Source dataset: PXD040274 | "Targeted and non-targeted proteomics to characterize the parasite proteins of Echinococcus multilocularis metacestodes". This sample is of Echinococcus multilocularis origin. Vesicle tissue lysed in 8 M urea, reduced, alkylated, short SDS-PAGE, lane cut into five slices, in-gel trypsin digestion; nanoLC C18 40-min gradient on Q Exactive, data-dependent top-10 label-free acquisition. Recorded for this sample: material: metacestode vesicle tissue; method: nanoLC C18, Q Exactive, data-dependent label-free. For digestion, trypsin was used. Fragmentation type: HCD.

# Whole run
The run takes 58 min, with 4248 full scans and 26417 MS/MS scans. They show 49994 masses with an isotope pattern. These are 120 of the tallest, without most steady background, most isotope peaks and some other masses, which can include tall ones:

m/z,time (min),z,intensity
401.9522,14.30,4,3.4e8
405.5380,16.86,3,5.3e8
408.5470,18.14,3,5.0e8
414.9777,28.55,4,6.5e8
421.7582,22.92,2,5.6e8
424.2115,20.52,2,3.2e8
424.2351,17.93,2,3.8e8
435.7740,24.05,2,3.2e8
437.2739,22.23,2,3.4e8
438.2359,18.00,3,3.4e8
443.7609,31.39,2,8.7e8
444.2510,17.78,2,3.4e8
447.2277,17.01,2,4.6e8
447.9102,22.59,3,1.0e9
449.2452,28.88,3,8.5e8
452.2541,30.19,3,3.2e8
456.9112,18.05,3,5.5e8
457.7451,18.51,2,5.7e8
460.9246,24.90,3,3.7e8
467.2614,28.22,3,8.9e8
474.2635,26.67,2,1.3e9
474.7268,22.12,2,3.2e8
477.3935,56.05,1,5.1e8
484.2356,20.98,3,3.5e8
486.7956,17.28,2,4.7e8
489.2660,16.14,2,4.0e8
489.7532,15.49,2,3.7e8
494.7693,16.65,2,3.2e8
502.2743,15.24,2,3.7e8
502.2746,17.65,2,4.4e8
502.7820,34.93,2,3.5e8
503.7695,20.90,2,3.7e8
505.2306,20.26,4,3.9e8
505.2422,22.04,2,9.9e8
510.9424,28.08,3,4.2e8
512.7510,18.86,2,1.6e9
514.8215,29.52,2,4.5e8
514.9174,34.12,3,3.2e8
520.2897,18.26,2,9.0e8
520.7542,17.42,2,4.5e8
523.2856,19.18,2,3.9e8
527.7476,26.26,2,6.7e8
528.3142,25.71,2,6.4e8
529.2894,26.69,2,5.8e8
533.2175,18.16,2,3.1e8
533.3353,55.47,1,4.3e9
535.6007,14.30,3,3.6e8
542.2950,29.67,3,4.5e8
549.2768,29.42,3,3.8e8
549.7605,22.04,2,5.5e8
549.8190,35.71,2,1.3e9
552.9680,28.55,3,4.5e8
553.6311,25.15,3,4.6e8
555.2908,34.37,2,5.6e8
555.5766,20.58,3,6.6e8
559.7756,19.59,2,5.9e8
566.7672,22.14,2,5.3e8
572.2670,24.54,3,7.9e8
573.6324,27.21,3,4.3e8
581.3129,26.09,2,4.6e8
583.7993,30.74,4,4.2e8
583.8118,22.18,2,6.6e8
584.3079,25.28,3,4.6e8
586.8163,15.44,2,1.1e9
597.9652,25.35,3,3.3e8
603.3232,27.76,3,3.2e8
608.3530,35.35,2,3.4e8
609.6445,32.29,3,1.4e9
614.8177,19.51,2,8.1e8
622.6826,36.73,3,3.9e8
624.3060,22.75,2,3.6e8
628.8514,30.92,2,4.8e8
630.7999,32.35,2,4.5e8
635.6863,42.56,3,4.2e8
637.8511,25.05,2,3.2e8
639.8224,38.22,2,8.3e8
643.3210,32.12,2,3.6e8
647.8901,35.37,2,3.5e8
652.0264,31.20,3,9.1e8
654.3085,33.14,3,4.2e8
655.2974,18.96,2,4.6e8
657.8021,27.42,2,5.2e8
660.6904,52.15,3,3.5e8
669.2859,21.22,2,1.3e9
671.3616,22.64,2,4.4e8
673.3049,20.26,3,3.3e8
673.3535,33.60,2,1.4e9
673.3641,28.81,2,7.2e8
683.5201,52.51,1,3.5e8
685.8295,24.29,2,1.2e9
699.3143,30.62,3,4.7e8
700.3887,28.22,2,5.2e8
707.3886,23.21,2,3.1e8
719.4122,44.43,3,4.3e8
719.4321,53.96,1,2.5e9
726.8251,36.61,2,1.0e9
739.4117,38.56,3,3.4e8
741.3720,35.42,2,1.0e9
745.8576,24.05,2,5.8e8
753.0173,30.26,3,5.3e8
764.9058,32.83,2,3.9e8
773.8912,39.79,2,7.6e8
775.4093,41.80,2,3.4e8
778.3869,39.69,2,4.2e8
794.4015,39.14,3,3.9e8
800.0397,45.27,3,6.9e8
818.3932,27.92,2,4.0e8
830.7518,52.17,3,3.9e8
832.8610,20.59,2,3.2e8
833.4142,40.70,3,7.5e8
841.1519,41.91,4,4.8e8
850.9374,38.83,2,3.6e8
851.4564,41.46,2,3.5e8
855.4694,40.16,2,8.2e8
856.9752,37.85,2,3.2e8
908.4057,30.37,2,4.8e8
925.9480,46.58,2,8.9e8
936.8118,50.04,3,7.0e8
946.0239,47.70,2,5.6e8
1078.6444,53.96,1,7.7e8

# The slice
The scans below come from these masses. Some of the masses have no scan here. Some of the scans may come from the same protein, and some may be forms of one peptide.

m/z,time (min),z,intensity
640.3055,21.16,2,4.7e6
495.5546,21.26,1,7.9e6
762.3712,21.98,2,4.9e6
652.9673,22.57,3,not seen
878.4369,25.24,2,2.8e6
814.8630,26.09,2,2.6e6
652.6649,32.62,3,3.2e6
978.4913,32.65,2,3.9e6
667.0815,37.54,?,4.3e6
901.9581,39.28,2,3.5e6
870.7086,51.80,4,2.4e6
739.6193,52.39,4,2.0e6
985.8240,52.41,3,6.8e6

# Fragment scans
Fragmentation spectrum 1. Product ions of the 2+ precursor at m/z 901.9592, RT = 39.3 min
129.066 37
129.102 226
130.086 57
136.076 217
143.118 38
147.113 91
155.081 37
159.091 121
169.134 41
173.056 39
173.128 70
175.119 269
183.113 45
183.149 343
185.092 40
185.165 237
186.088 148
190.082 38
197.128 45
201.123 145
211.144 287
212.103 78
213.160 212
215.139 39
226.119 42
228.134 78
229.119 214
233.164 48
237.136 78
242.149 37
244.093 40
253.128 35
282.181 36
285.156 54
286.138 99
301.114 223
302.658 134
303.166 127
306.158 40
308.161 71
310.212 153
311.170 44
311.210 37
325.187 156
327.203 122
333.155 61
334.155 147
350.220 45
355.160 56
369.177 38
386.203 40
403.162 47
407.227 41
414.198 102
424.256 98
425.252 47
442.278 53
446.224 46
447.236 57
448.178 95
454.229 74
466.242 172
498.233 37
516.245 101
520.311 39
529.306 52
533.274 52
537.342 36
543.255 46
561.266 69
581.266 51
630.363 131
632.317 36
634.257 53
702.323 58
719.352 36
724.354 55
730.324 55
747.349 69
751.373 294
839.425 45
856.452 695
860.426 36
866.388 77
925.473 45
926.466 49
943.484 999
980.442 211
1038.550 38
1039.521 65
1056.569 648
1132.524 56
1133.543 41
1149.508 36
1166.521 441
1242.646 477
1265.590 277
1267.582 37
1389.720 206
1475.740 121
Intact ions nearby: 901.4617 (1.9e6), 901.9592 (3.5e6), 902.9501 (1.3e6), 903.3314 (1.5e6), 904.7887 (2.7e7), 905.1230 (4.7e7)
Candidate: LDGQFWLSPETSGPIR 99%
From: Dystrophins A:C:F:G:H (EmuJ_000067800, A0A087VXD5)
Annotated peaks:
int GP	155.08
imm. W	159.09
int DG	173.06
y1	175.12
int PI-CO	183.15
int SP	185.09
int GQ	186.09
a2	201.12
int PI	211.14
b2	229.12
b3	286.14
int DGQ	301.11
int FW-CO	306.16
int GQF	333.16
int FW	334.16
a4	386.20
b4	414.20
y4-NH3	425.25
y4	442.28
int FWL	447.24
y5	529.31
a5	533.27
b5-H2O	543.26
b5	561.27
y6	630.36
a6	719.35
b6-NH3	730.32
b6	747.35
y8-NH3	839.43
y8	856.45
b7	860.43
y9-H2O	925.47
y9-NH3	926.47
y9	943.48
y10-H2O	1038.55
y10	1056.57
y11	1242.65
y12	1389.72

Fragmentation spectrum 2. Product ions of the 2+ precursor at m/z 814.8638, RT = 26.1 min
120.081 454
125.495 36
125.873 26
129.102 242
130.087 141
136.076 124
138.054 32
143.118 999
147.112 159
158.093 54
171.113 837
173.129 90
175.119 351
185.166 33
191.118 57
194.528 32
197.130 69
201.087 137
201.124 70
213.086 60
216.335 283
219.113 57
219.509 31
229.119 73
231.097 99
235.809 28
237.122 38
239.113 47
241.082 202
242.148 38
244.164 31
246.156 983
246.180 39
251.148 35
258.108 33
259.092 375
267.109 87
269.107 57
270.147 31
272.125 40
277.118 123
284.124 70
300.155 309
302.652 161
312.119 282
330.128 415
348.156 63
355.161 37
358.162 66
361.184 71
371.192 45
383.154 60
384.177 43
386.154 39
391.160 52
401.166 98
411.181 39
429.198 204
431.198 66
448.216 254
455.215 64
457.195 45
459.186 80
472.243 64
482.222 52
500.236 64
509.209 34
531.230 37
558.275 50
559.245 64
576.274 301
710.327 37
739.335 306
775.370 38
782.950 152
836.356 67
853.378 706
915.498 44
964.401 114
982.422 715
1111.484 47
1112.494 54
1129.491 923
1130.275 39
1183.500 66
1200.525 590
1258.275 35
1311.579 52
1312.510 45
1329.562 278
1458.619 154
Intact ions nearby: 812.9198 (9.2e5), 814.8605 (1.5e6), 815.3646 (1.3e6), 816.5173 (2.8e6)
Candidate: AVEEAFENYQSDAR 99%
From: Dystrophins A:C:F:G:H (EmuJ_000067800, A0A087VXD5)
Annotated peaks:
imm. F	120.08
imm. Y	136.08
a2	143.12
y1-NH3	158.09
b2	171.11
y1	175.12
int AF-CO	191.12
int EA	201.09
int VE-CO	201.12
int AF	219.11
int VE	229.12
int EE-CO	231.10
int EE-H2O	241.08
y2	246.16
int EE	259.09
int FE	277.12
b3	300.16
int EEA-H2O	312.12
int EEA	330.13
int EAF	348.16
int VEE	358.16
y3	361.18
int FEN	391.16
b4	429.20
y4	448.22
a5	472.24
b5-H2O	482.22
b5	500.24
y5-NH3	559.25
y5	576.27
y6	739.34
y7-NH3	836.36
y7	853.38
y8	982.42
y9-H2O	1111.48
y9-H2O+i	1112.49
y9	1129.49
y10-NH3	1183.50
y10	1200.53
y11	1329.56
y12	1458.62

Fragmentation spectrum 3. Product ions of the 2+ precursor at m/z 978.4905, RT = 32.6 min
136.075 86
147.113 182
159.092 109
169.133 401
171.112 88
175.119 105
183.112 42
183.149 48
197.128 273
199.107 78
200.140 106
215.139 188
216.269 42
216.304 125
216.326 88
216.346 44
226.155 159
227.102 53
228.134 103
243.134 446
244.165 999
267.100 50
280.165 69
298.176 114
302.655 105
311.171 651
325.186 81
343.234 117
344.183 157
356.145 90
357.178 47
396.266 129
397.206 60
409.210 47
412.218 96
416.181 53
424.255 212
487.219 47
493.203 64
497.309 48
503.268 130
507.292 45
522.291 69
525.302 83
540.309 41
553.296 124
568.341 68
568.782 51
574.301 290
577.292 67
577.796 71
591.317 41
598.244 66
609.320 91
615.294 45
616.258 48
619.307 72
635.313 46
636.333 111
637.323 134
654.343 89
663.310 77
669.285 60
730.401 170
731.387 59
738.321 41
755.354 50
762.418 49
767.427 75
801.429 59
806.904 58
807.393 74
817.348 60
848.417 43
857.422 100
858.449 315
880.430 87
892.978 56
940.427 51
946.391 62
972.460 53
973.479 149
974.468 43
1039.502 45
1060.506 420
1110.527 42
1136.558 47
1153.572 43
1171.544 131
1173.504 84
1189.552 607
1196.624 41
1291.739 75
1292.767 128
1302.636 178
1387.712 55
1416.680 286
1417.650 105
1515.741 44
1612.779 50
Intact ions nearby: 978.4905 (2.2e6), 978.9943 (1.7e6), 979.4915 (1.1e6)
Candidate: LETPVNIESDGAGVAC[Carbamidomethyl]VPK 99%
From: Glycoprotein Antigen 5 (EmuJ_000184900, A0A087W0J4)
Annotated peaks:
y1	147.11
int PV-CO	169.13
int VA	171.11
int PV	197.13
int TP	199.11
int NI-CO	200.14
a2	215.14
y2-H2O	226.16
int NI	228.13
b2	243.13
y2	244.17
int TPV-H2O	280.17
int TPV	298.18
int PVN	311.17
y3	343.23
b3	344.18
int NIE	357.18
int TPVN	412.22
int PVNI	424.26
y4	503.27
b5-H2O	522.29
b5	540.31
int PVNIE	553.30
y5	574.30
b6-H2O	636.33
b6-NH3	637.32
b6	654.34
b7	767.43
y8	801.43
y16^2	806.90
y17-H2O^2	848.42
y17^2	857.42
y9	858.45
y10	973.48
y11	1060.51
y12-H2O	1171.54
y12	1189.55
y13	1302.64
y14	1416.68
y15	1515.74

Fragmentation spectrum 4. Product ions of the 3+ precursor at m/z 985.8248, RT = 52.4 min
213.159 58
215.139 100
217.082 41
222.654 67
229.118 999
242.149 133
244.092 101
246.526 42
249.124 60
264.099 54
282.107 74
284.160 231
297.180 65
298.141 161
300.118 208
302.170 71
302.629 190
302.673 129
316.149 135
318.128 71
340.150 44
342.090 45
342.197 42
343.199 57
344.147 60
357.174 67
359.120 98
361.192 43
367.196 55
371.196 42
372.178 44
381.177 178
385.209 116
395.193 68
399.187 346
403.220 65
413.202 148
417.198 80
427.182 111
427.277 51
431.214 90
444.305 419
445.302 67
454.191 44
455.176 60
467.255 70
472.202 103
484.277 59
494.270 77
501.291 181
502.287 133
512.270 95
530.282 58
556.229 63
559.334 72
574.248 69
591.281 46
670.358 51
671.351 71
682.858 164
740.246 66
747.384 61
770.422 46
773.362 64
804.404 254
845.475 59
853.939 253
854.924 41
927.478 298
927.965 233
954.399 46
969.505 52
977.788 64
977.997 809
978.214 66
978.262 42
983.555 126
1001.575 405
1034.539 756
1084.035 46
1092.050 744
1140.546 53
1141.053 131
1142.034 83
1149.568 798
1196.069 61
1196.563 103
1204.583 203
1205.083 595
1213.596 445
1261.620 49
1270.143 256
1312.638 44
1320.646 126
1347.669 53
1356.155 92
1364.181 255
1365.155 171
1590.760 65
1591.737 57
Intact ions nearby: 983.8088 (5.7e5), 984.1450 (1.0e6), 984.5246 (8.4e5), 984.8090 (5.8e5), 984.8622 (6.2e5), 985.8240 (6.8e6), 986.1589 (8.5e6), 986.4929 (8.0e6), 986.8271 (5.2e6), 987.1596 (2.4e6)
Candidate: VESTLQDDITFVNETFDTLVEDLRR 99%
From: Dystrophins A:C:F:G:H (EmuJ_000067800, A0A087VXD5)
Annotated peaks:
int LV	213.16
int TL	215.14
int ES	217.08
y3^2	222.65
b2	229.12
int LQ	242.15
int QD	244.09
int TF	249.12
int STL-H2O	284.16
b3-H2O	298.14
int EST-H2O	300.12
int STL	302.17
b3	316.15
int EST	318.13
int TLQ	343.20
int DDI	344.15
int LQD	357.17
int QDD	359.12
b4-H2O	399.19
b4	417.20
y3-NH3	427.28
int ESTL	431.21
y3	444.31
int LQDD	472.20
y8^2	501.29
a5	502.29
b5-H2O	512.27
b5	530.28
y4	559.33
y5-H2O	670.36
y5-NH3	671.35
y11^2	682.86
y12^2	747.38
y6-NH3	770.42
b7	773.36
y13^2	804.40
y14^2	853.94
y15^2	927.48
y16^2	978.00
y8-H2O	983.56
y8	1001.58
y17^2	1034.54
y18^2	1092.05
y19-NH3^2	1141.05
y19^2	1149.57
y20-H2O^2	1204.58
y20-NH3^2	1205.08
y20^2	1213.60
y21-NH3^2	1261.62
y21^2	1270.14
y22^2	1320.65
y23^2	1364.18
y13-NH3	1590.76
b14	1591.74

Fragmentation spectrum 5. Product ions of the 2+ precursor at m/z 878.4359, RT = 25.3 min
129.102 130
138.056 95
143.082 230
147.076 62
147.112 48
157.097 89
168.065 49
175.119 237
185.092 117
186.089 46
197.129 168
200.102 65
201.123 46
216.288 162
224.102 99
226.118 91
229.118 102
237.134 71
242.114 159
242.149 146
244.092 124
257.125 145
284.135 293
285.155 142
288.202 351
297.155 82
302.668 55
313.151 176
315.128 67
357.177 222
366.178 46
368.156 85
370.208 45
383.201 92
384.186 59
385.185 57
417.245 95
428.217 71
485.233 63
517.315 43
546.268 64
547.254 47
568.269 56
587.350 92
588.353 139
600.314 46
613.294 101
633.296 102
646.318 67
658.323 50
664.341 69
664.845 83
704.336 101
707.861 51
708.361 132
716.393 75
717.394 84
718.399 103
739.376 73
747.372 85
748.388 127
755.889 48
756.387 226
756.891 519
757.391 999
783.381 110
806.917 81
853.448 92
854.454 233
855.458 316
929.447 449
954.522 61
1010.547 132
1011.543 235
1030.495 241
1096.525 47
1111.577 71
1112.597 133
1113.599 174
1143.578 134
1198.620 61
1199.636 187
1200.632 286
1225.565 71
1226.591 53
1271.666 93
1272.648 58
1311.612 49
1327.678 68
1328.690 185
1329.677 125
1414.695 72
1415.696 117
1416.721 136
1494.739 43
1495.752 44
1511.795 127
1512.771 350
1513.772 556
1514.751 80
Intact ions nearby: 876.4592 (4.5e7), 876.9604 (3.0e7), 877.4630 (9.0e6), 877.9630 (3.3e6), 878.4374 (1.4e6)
Candidate: IDQAGQITPQASYVHQ 99%
From: Dystrophins A:C:F:G:H (EmuJ_000067800, A0A087VXD5)
Annotated peaks:
y1	147.08
a2	201.12
b2	229.12
y2	284.14
b3	357.18
y3-NH3	366.18
y3	383.20
b4	428.22
b5	485.23
y4	546.27
b6	613.29
y5	633.30
y6	704.34
b7-H2O	708.36
y8	929.45
y9	1030.50
y10	1143.58

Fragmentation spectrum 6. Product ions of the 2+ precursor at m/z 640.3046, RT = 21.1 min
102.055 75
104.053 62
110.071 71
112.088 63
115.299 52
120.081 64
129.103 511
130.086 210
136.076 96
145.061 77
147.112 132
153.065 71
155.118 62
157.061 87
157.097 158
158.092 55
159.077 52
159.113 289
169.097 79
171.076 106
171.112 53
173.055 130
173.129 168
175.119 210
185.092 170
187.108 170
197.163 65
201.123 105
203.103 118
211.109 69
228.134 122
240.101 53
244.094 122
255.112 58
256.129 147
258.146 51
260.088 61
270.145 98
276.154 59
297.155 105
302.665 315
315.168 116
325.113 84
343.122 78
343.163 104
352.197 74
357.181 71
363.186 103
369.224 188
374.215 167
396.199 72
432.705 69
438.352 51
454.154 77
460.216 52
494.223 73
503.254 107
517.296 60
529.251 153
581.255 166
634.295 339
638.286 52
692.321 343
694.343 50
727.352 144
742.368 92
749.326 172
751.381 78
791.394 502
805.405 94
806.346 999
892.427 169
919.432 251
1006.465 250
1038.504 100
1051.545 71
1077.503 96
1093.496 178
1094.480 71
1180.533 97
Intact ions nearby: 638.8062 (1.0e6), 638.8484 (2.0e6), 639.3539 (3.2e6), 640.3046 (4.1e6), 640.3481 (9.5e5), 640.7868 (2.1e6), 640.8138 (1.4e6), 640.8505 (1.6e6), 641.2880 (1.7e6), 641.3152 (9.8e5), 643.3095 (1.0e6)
Candidate: VSSSLGDMEAQR 90%
From: Dystrophins A:C:F:G:H (EmuJ_000067800, A0A087VXD5)
Annotated peaks:
imm. E	102.06
imm. M	104.05
imm. R-NH3	112.09
y1-NH3	158.09
a2	159.11
b2-H2O	169.10
y1	175.12
b2	187.11
b3-H2O	256.13
int SLG	258.15
b4-H2O	343.16
y3	374.22
y8^2	460.22
y4	503.25
y5	634.30
y6	749.33
y7	806.35
y8	919.43
y9	1006.47
y10	1093.50
y11	1180.53

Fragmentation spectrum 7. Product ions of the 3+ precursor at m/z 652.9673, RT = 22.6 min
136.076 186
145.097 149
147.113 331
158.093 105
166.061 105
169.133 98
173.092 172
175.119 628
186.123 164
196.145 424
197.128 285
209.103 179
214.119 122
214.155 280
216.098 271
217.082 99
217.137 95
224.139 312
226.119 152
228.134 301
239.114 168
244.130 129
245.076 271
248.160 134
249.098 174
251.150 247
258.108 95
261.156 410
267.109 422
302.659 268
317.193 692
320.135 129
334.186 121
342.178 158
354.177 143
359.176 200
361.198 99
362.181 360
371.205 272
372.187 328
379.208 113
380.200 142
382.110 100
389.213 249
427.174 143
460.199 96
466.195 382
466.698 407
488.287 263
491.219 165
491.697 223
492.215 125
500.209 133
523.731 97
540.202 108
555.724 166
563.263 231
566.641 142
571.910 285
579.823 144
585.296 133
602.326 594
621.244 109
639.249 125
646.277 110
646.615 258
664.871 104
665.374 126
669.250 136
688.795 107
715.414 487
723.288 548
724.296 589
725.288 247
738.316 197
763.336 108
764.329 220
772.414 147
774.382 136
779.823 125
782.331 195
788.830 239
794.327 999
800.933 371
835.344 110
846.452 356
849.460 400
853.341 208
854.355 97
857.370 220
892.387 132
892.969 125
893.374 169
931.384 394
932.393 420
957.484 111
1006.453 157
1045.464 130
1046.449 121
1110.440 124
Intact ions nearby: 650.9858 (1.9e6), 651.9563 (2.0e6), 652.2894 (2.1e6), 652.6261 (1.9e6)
Candidate: QLHEASDELHAC[Carbamidomethyl]MDAAR isolated at M+3 90%
From: Dystrophins A:C:F:G:H (EmuJ_000067800, A0A087VXD5)
Annotated peaks:
y1-NH3	158.09
y1	175.12
a2	214.16
b2-H2O	224.14
int DAA	258.11
y3	317.19
b3-H2O	361.20
b3-NH3	362.18
b3	379.21
y8^2	466.20
y8^2+i	466.70
b4-NH3	491.22
y5	563.26
precursor-NH3^3	646.28
precursor-NH3^3+i	646.62
y6	723.29
y6+i	724.30
b7-H2O	763.34
b7-NH3	764.33
y14-NH3^2	779.82
y7	794.33
b8-H2O	892.39
y8	931.38
y8+i	932.39
b9-NH3	1006.45

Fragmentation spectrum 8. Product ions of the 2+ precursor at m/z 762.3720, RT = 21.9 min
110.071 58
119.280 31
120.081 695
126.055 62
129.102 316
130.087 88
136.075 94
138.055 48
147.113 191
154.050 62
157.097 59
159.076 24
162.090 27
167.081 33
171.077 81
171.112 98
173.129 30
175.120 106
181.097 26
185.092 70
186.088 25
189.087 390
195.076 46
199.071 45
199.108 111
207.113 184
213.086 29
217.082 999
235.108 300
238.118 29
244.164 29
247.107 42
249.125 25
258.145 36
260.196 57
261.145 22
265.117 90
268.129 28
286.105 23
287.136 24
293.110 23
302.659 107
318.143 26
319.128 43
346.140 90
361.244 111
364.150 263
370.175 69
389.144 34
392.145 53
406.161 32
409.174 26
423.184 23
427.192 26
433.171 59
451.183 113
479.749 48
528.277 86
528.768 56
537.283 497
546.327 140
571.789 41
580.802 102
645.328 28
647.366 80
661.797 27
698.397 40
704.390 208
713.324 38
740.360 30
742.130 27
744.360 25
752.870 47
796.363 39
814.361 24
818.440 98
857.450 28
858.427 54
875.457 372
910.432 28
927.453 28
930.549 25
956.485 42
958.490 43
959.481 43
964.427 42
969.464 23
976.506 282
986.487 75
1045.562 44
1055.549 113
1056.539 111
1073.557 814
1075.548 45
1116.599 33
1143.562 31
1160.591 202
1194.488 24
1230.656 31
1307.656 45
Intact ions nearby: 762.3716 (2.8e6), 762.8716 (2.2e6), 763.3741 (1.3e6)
Candidate: SEFSPTGNGTGQTLK 99%
From: Dystrophins A:C:F:G:H (EmuJ_000067800, A0A087VXD5)
Annotated peaks:
imm. F	120.08
y1-H2O	129.10
y1-NH3	130.09
y1	147.11
int SP-CO	157.10
int TG	159.08
int SP-H2O	167.08
int PT-CO	171.11
int PT-H2O	181.10
int SP	185.09
int GQ	186.09
a2	189.09
b2-H2O	199.07
int PT	199.11
int FS-CO	207.11
b2	217.08
int FS	235.11
y2	260.20
int TGQ	287.14
b3-H2O	346.14
y3	361.24
b3	364.15
int PTGN	370.18
a4	423.18
int PTGNG	427.19
b4-H2O	433.17
b4	451.18
y10-H2O^2	479.75
y11-H2O^2	528.28
y11-NH3^2	528.77
y11^2	537.28
y5	546.33
y12-H2O^2	571.79
y12^2	580.80
y13-H2O^2	645.33
y6	647.37
y7	704.39
y8	818.44
y9-H2O	857.45
y9-NH3	858.43
y9	875.46
y10-H2O	958.49
y10-NH3	959.48
y10	976.51
y11-H2O	1055.55
y11-NH3	1056.54
y11	1073.56
y12-NH3	1143.56
y12	1160.59
y13	1307.66

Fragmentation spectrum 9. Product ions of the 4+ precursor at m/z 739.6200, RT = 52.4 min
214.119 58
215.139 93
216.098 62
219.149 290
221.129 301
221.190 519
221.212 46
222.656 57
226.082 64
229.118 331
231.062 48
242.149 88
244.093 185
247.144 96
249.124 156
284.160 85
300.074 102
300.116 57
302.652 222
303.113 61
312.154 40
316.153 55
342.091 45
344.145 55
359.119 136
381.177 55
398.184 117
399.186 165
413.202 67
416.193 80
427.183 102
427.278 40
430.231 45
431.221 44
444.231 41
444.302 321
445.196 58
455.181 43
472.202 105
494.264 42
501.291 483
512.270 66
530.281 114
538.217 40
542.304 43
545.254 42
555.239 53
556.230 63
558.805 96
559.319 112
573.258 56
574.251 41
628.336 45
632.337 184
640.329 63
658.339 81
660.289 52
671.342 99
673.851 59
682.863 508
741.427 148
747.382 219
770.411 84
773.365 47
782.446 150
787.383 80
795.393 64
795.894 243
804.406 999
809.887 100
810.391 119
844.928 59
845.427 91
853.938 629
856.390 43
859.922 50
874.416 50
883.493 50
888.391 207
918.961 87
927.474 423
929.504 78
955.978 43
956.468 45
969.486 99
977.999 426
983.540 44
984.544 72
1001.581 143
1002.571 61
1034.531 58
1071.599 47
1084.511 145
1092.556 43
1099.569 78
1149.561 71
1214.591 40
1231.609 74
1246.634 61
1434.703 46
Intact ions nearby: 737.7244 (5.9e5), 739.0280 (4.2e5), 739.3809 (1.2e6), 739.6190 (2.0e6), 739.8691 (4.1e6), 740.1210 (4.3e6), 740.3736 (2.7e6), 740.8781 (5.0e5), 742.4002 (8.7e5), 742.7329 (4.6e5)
Same neutral mass as scan 4, at another charge and at about the same time. Recurring here: scan 4's y11^2, y12^2, y13^2, y14^2, y15^2, y16^2, y17^2 and y19^2.
Candidate: VESTLQDDITFVNETFDTLVEDLRR 99%
From: Dystrophins A:C:F:G:H (EmuJ_000067800, A0A087VXD5)
Annotated peaks:
int VN	214.12
int TL	215.14
int QD-CO	216.10
int FV-CO	219.15
int TF-CO	221.13
y3^2	222.66
b2	229.12
int DD	231.06
int LQ	242.15
int QD	244.09
int FV	247.14
int TF	249.12
b3	316.15
int DDI	344.15
int QDD	359.12
b4-H2O	399.19
y3-NH3	427.28
int STLQ	430.23
y3	444.30
int DDIT	445.20
int LQDD	472.20
y8^2	501.29
b5-H2O	512.27
b5	530.28
y4-NH3	542.30
y9^2	558.81
y10^2	632.34
b6-H2O	640.33
b6	658.34
y5-NH3	671.34
y11-H2O^2	673.85
y11^2	682.86
y12^2	747.38
y6-NH3	770.41
b7	773.37
y13-H2O^2	795.39
y13-NH3^2	795.89
y13^2	804.41
y14-H2O^2	844.93
y14-NH3^2	845.43
y14^2	853.94
y7-NH3	883.49
b8	888.39
y15-NH3^2	918.96
y15^2	927.47
y16-NH3^2	969.49
y16^2	978.00
y8-NH3	984.54
y8	1001.58
y17^2	1034.53
b10-H2O	1084.51
y9-NH3	1099.57
y19^2	1149.56
y10-NH3	1246.63

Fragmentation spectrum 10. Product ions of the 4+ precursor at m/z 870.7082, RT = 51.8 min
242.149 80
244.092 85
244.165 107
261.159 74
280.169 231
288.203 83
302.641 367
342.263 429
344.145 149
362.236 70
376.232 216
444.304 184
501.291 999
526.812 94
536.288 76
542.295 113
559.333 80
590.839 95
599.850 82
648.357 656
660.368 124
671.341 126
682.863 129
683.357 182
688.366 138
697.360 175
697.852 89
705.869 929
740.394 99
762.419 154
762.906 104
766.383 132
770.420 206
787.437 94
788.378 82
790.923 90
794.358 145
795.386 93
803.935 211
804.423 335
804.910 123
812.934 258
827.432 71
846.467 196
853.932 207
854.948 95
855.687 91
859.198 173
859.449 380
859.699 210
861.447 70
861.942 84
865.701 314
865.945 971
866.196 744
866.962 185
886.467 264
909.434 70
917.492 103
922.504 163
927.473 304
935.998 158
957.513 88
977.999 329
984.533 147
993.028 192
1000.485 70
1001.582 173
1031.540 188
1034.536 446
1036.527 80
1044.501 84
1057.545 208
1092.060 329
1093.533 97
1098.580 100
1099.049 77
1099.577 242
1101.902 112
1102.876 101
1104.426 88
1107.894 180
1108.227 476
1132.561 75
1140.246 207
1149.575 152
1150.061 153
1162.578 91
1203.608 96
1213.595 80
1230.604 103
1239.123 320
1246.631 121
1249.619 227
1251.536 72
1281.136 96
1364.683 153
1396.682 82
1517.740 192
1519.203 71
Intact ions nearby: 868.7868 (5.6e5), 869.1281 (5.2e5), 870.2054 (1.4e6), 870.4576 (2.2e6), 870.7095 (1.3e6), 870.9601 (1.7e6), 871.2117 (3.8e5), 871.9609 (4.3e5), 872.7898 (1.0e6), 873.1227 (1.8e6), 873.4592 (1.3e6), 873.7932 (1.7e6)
Candidate: RPLRVESTLQDDITFVNETFDTLVEDLRR isolated at M+2 99%
From: Dystrophins A:C:F:G:H (EmuJ_000067800, A0A087VXD5)
Annotated peaks:
int LQ	242.15
int QD	244.09
y4^2	280.17
int DDI	344.15
b6^2	376.23
y3	444.30
y8^2	501.29
b9^2	526.81
b14^3	542.30
y4	559.33
b10^2	590.84
b11^2	648.36
y5-NH3	671.34
y11^2	682.86
y5	688.37
b12-NH3^2	697.36
b12^2	705.87
b13^2	762.42
y6-NH3	770.42
y6	787.44
y13-H2O^2	795.39
b14-H2O^2	803.94
b14-NH3^2	804.42
b14^2	812.93
y14^2	853.93
precursor-H2O^4	865.70
precursor-NH3^4	865.95
precursor-NH3^4+i	866.20
b15^2	886.47
b8-NH3	922.50
y15^2	927.47
b16^2	936.00
y16^2	978.00
y8-NH3	984.53
b17^2	993.03
y8	1001.58
y17^2	1034.54
b18^2	1057.55
y18^2	1092.06
y9-H2O	1098.58
b19-H2O^2	1099.05
y9-NH3	1099.58
b28^3	1101.90
y28^3	1107.89
y28^3+i	1108.23
y19^2	1149.58
y20^2	1213.60
b21-NH3^2	1230.60
b21^2	1239.12
y10-NH3	1246.63
b22-NH3^2	1281.14
b26^2	1517.74

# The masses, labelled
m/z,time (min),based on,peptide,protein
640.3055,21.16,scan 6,VSSSLGDMEAQR,Dystrophins A:C:F:G:H (A0A087VXD5)
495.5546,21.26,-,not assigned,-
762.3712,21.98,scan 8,SEFSPTGNGTGQTLK,Dystrophins A:C:F:G:H (A0A087VXD5)
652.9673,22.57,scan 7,QLHEASDELHAC[Carbamidomethyl]MDAAR isolated at M+3,Dystrophins A:C:F:G:H (A0A087VXD5)
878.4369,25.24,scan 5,IDQAGQITPQASYVHQ,Dystrophins A:C:F:G:H (A0A087VXD5)
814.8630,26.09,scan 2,AVEEAFENYQSDAR,Dystrophins A:C:F:G:H (A0A087VXD5)
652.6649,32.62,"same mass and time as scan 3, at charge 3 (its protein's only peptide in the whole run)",LETPVNIESDGAGVAC[Carbamidomethyl]VPK,Glycoprotein Antigen 5 (A0A087W0J4) (rests on one peptide)
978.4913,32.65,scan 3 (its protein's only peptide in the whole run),LETPVNIESDGAGVAC[Carbamidomethyl]VPK,Glycoprotein Antigen 5 (A0A087W0J4) (rests on one peptide)
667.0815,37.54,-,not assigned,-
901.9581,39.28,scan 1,LDGQFWLSPETSGPIR,Dystrophins A:C:F:G:H (A0A087VXD5)
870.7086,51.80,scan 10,RPLRVESTLQDDITFVNETFDTLVEDLRR isolated at M+2,Dystrophins A:C:F:G:H (A0A087VXD5)
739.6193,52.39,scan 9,VESTLQDDITFVNETFDTLVEDLRR,Dystrophins A:C:F:G:H (A0A087VXD5)
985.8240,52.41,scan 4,VESTLQDDITFVNETFDTLVEDLRR,Dystrophins A:C:F:G:H (A0A087VXD5)

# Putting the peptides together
- Scans 1, 2, 4, 5, 6, 7, 8, 9 and 10: 8 peptides of Dystrophins A:C:F:G:H (EmuJ_000067800, A0A087VXD5). These scans cover residues 2256-2284, 2379-2394, 2431-2459, 2532-2560 and 2599-2614 of its 4300 residues.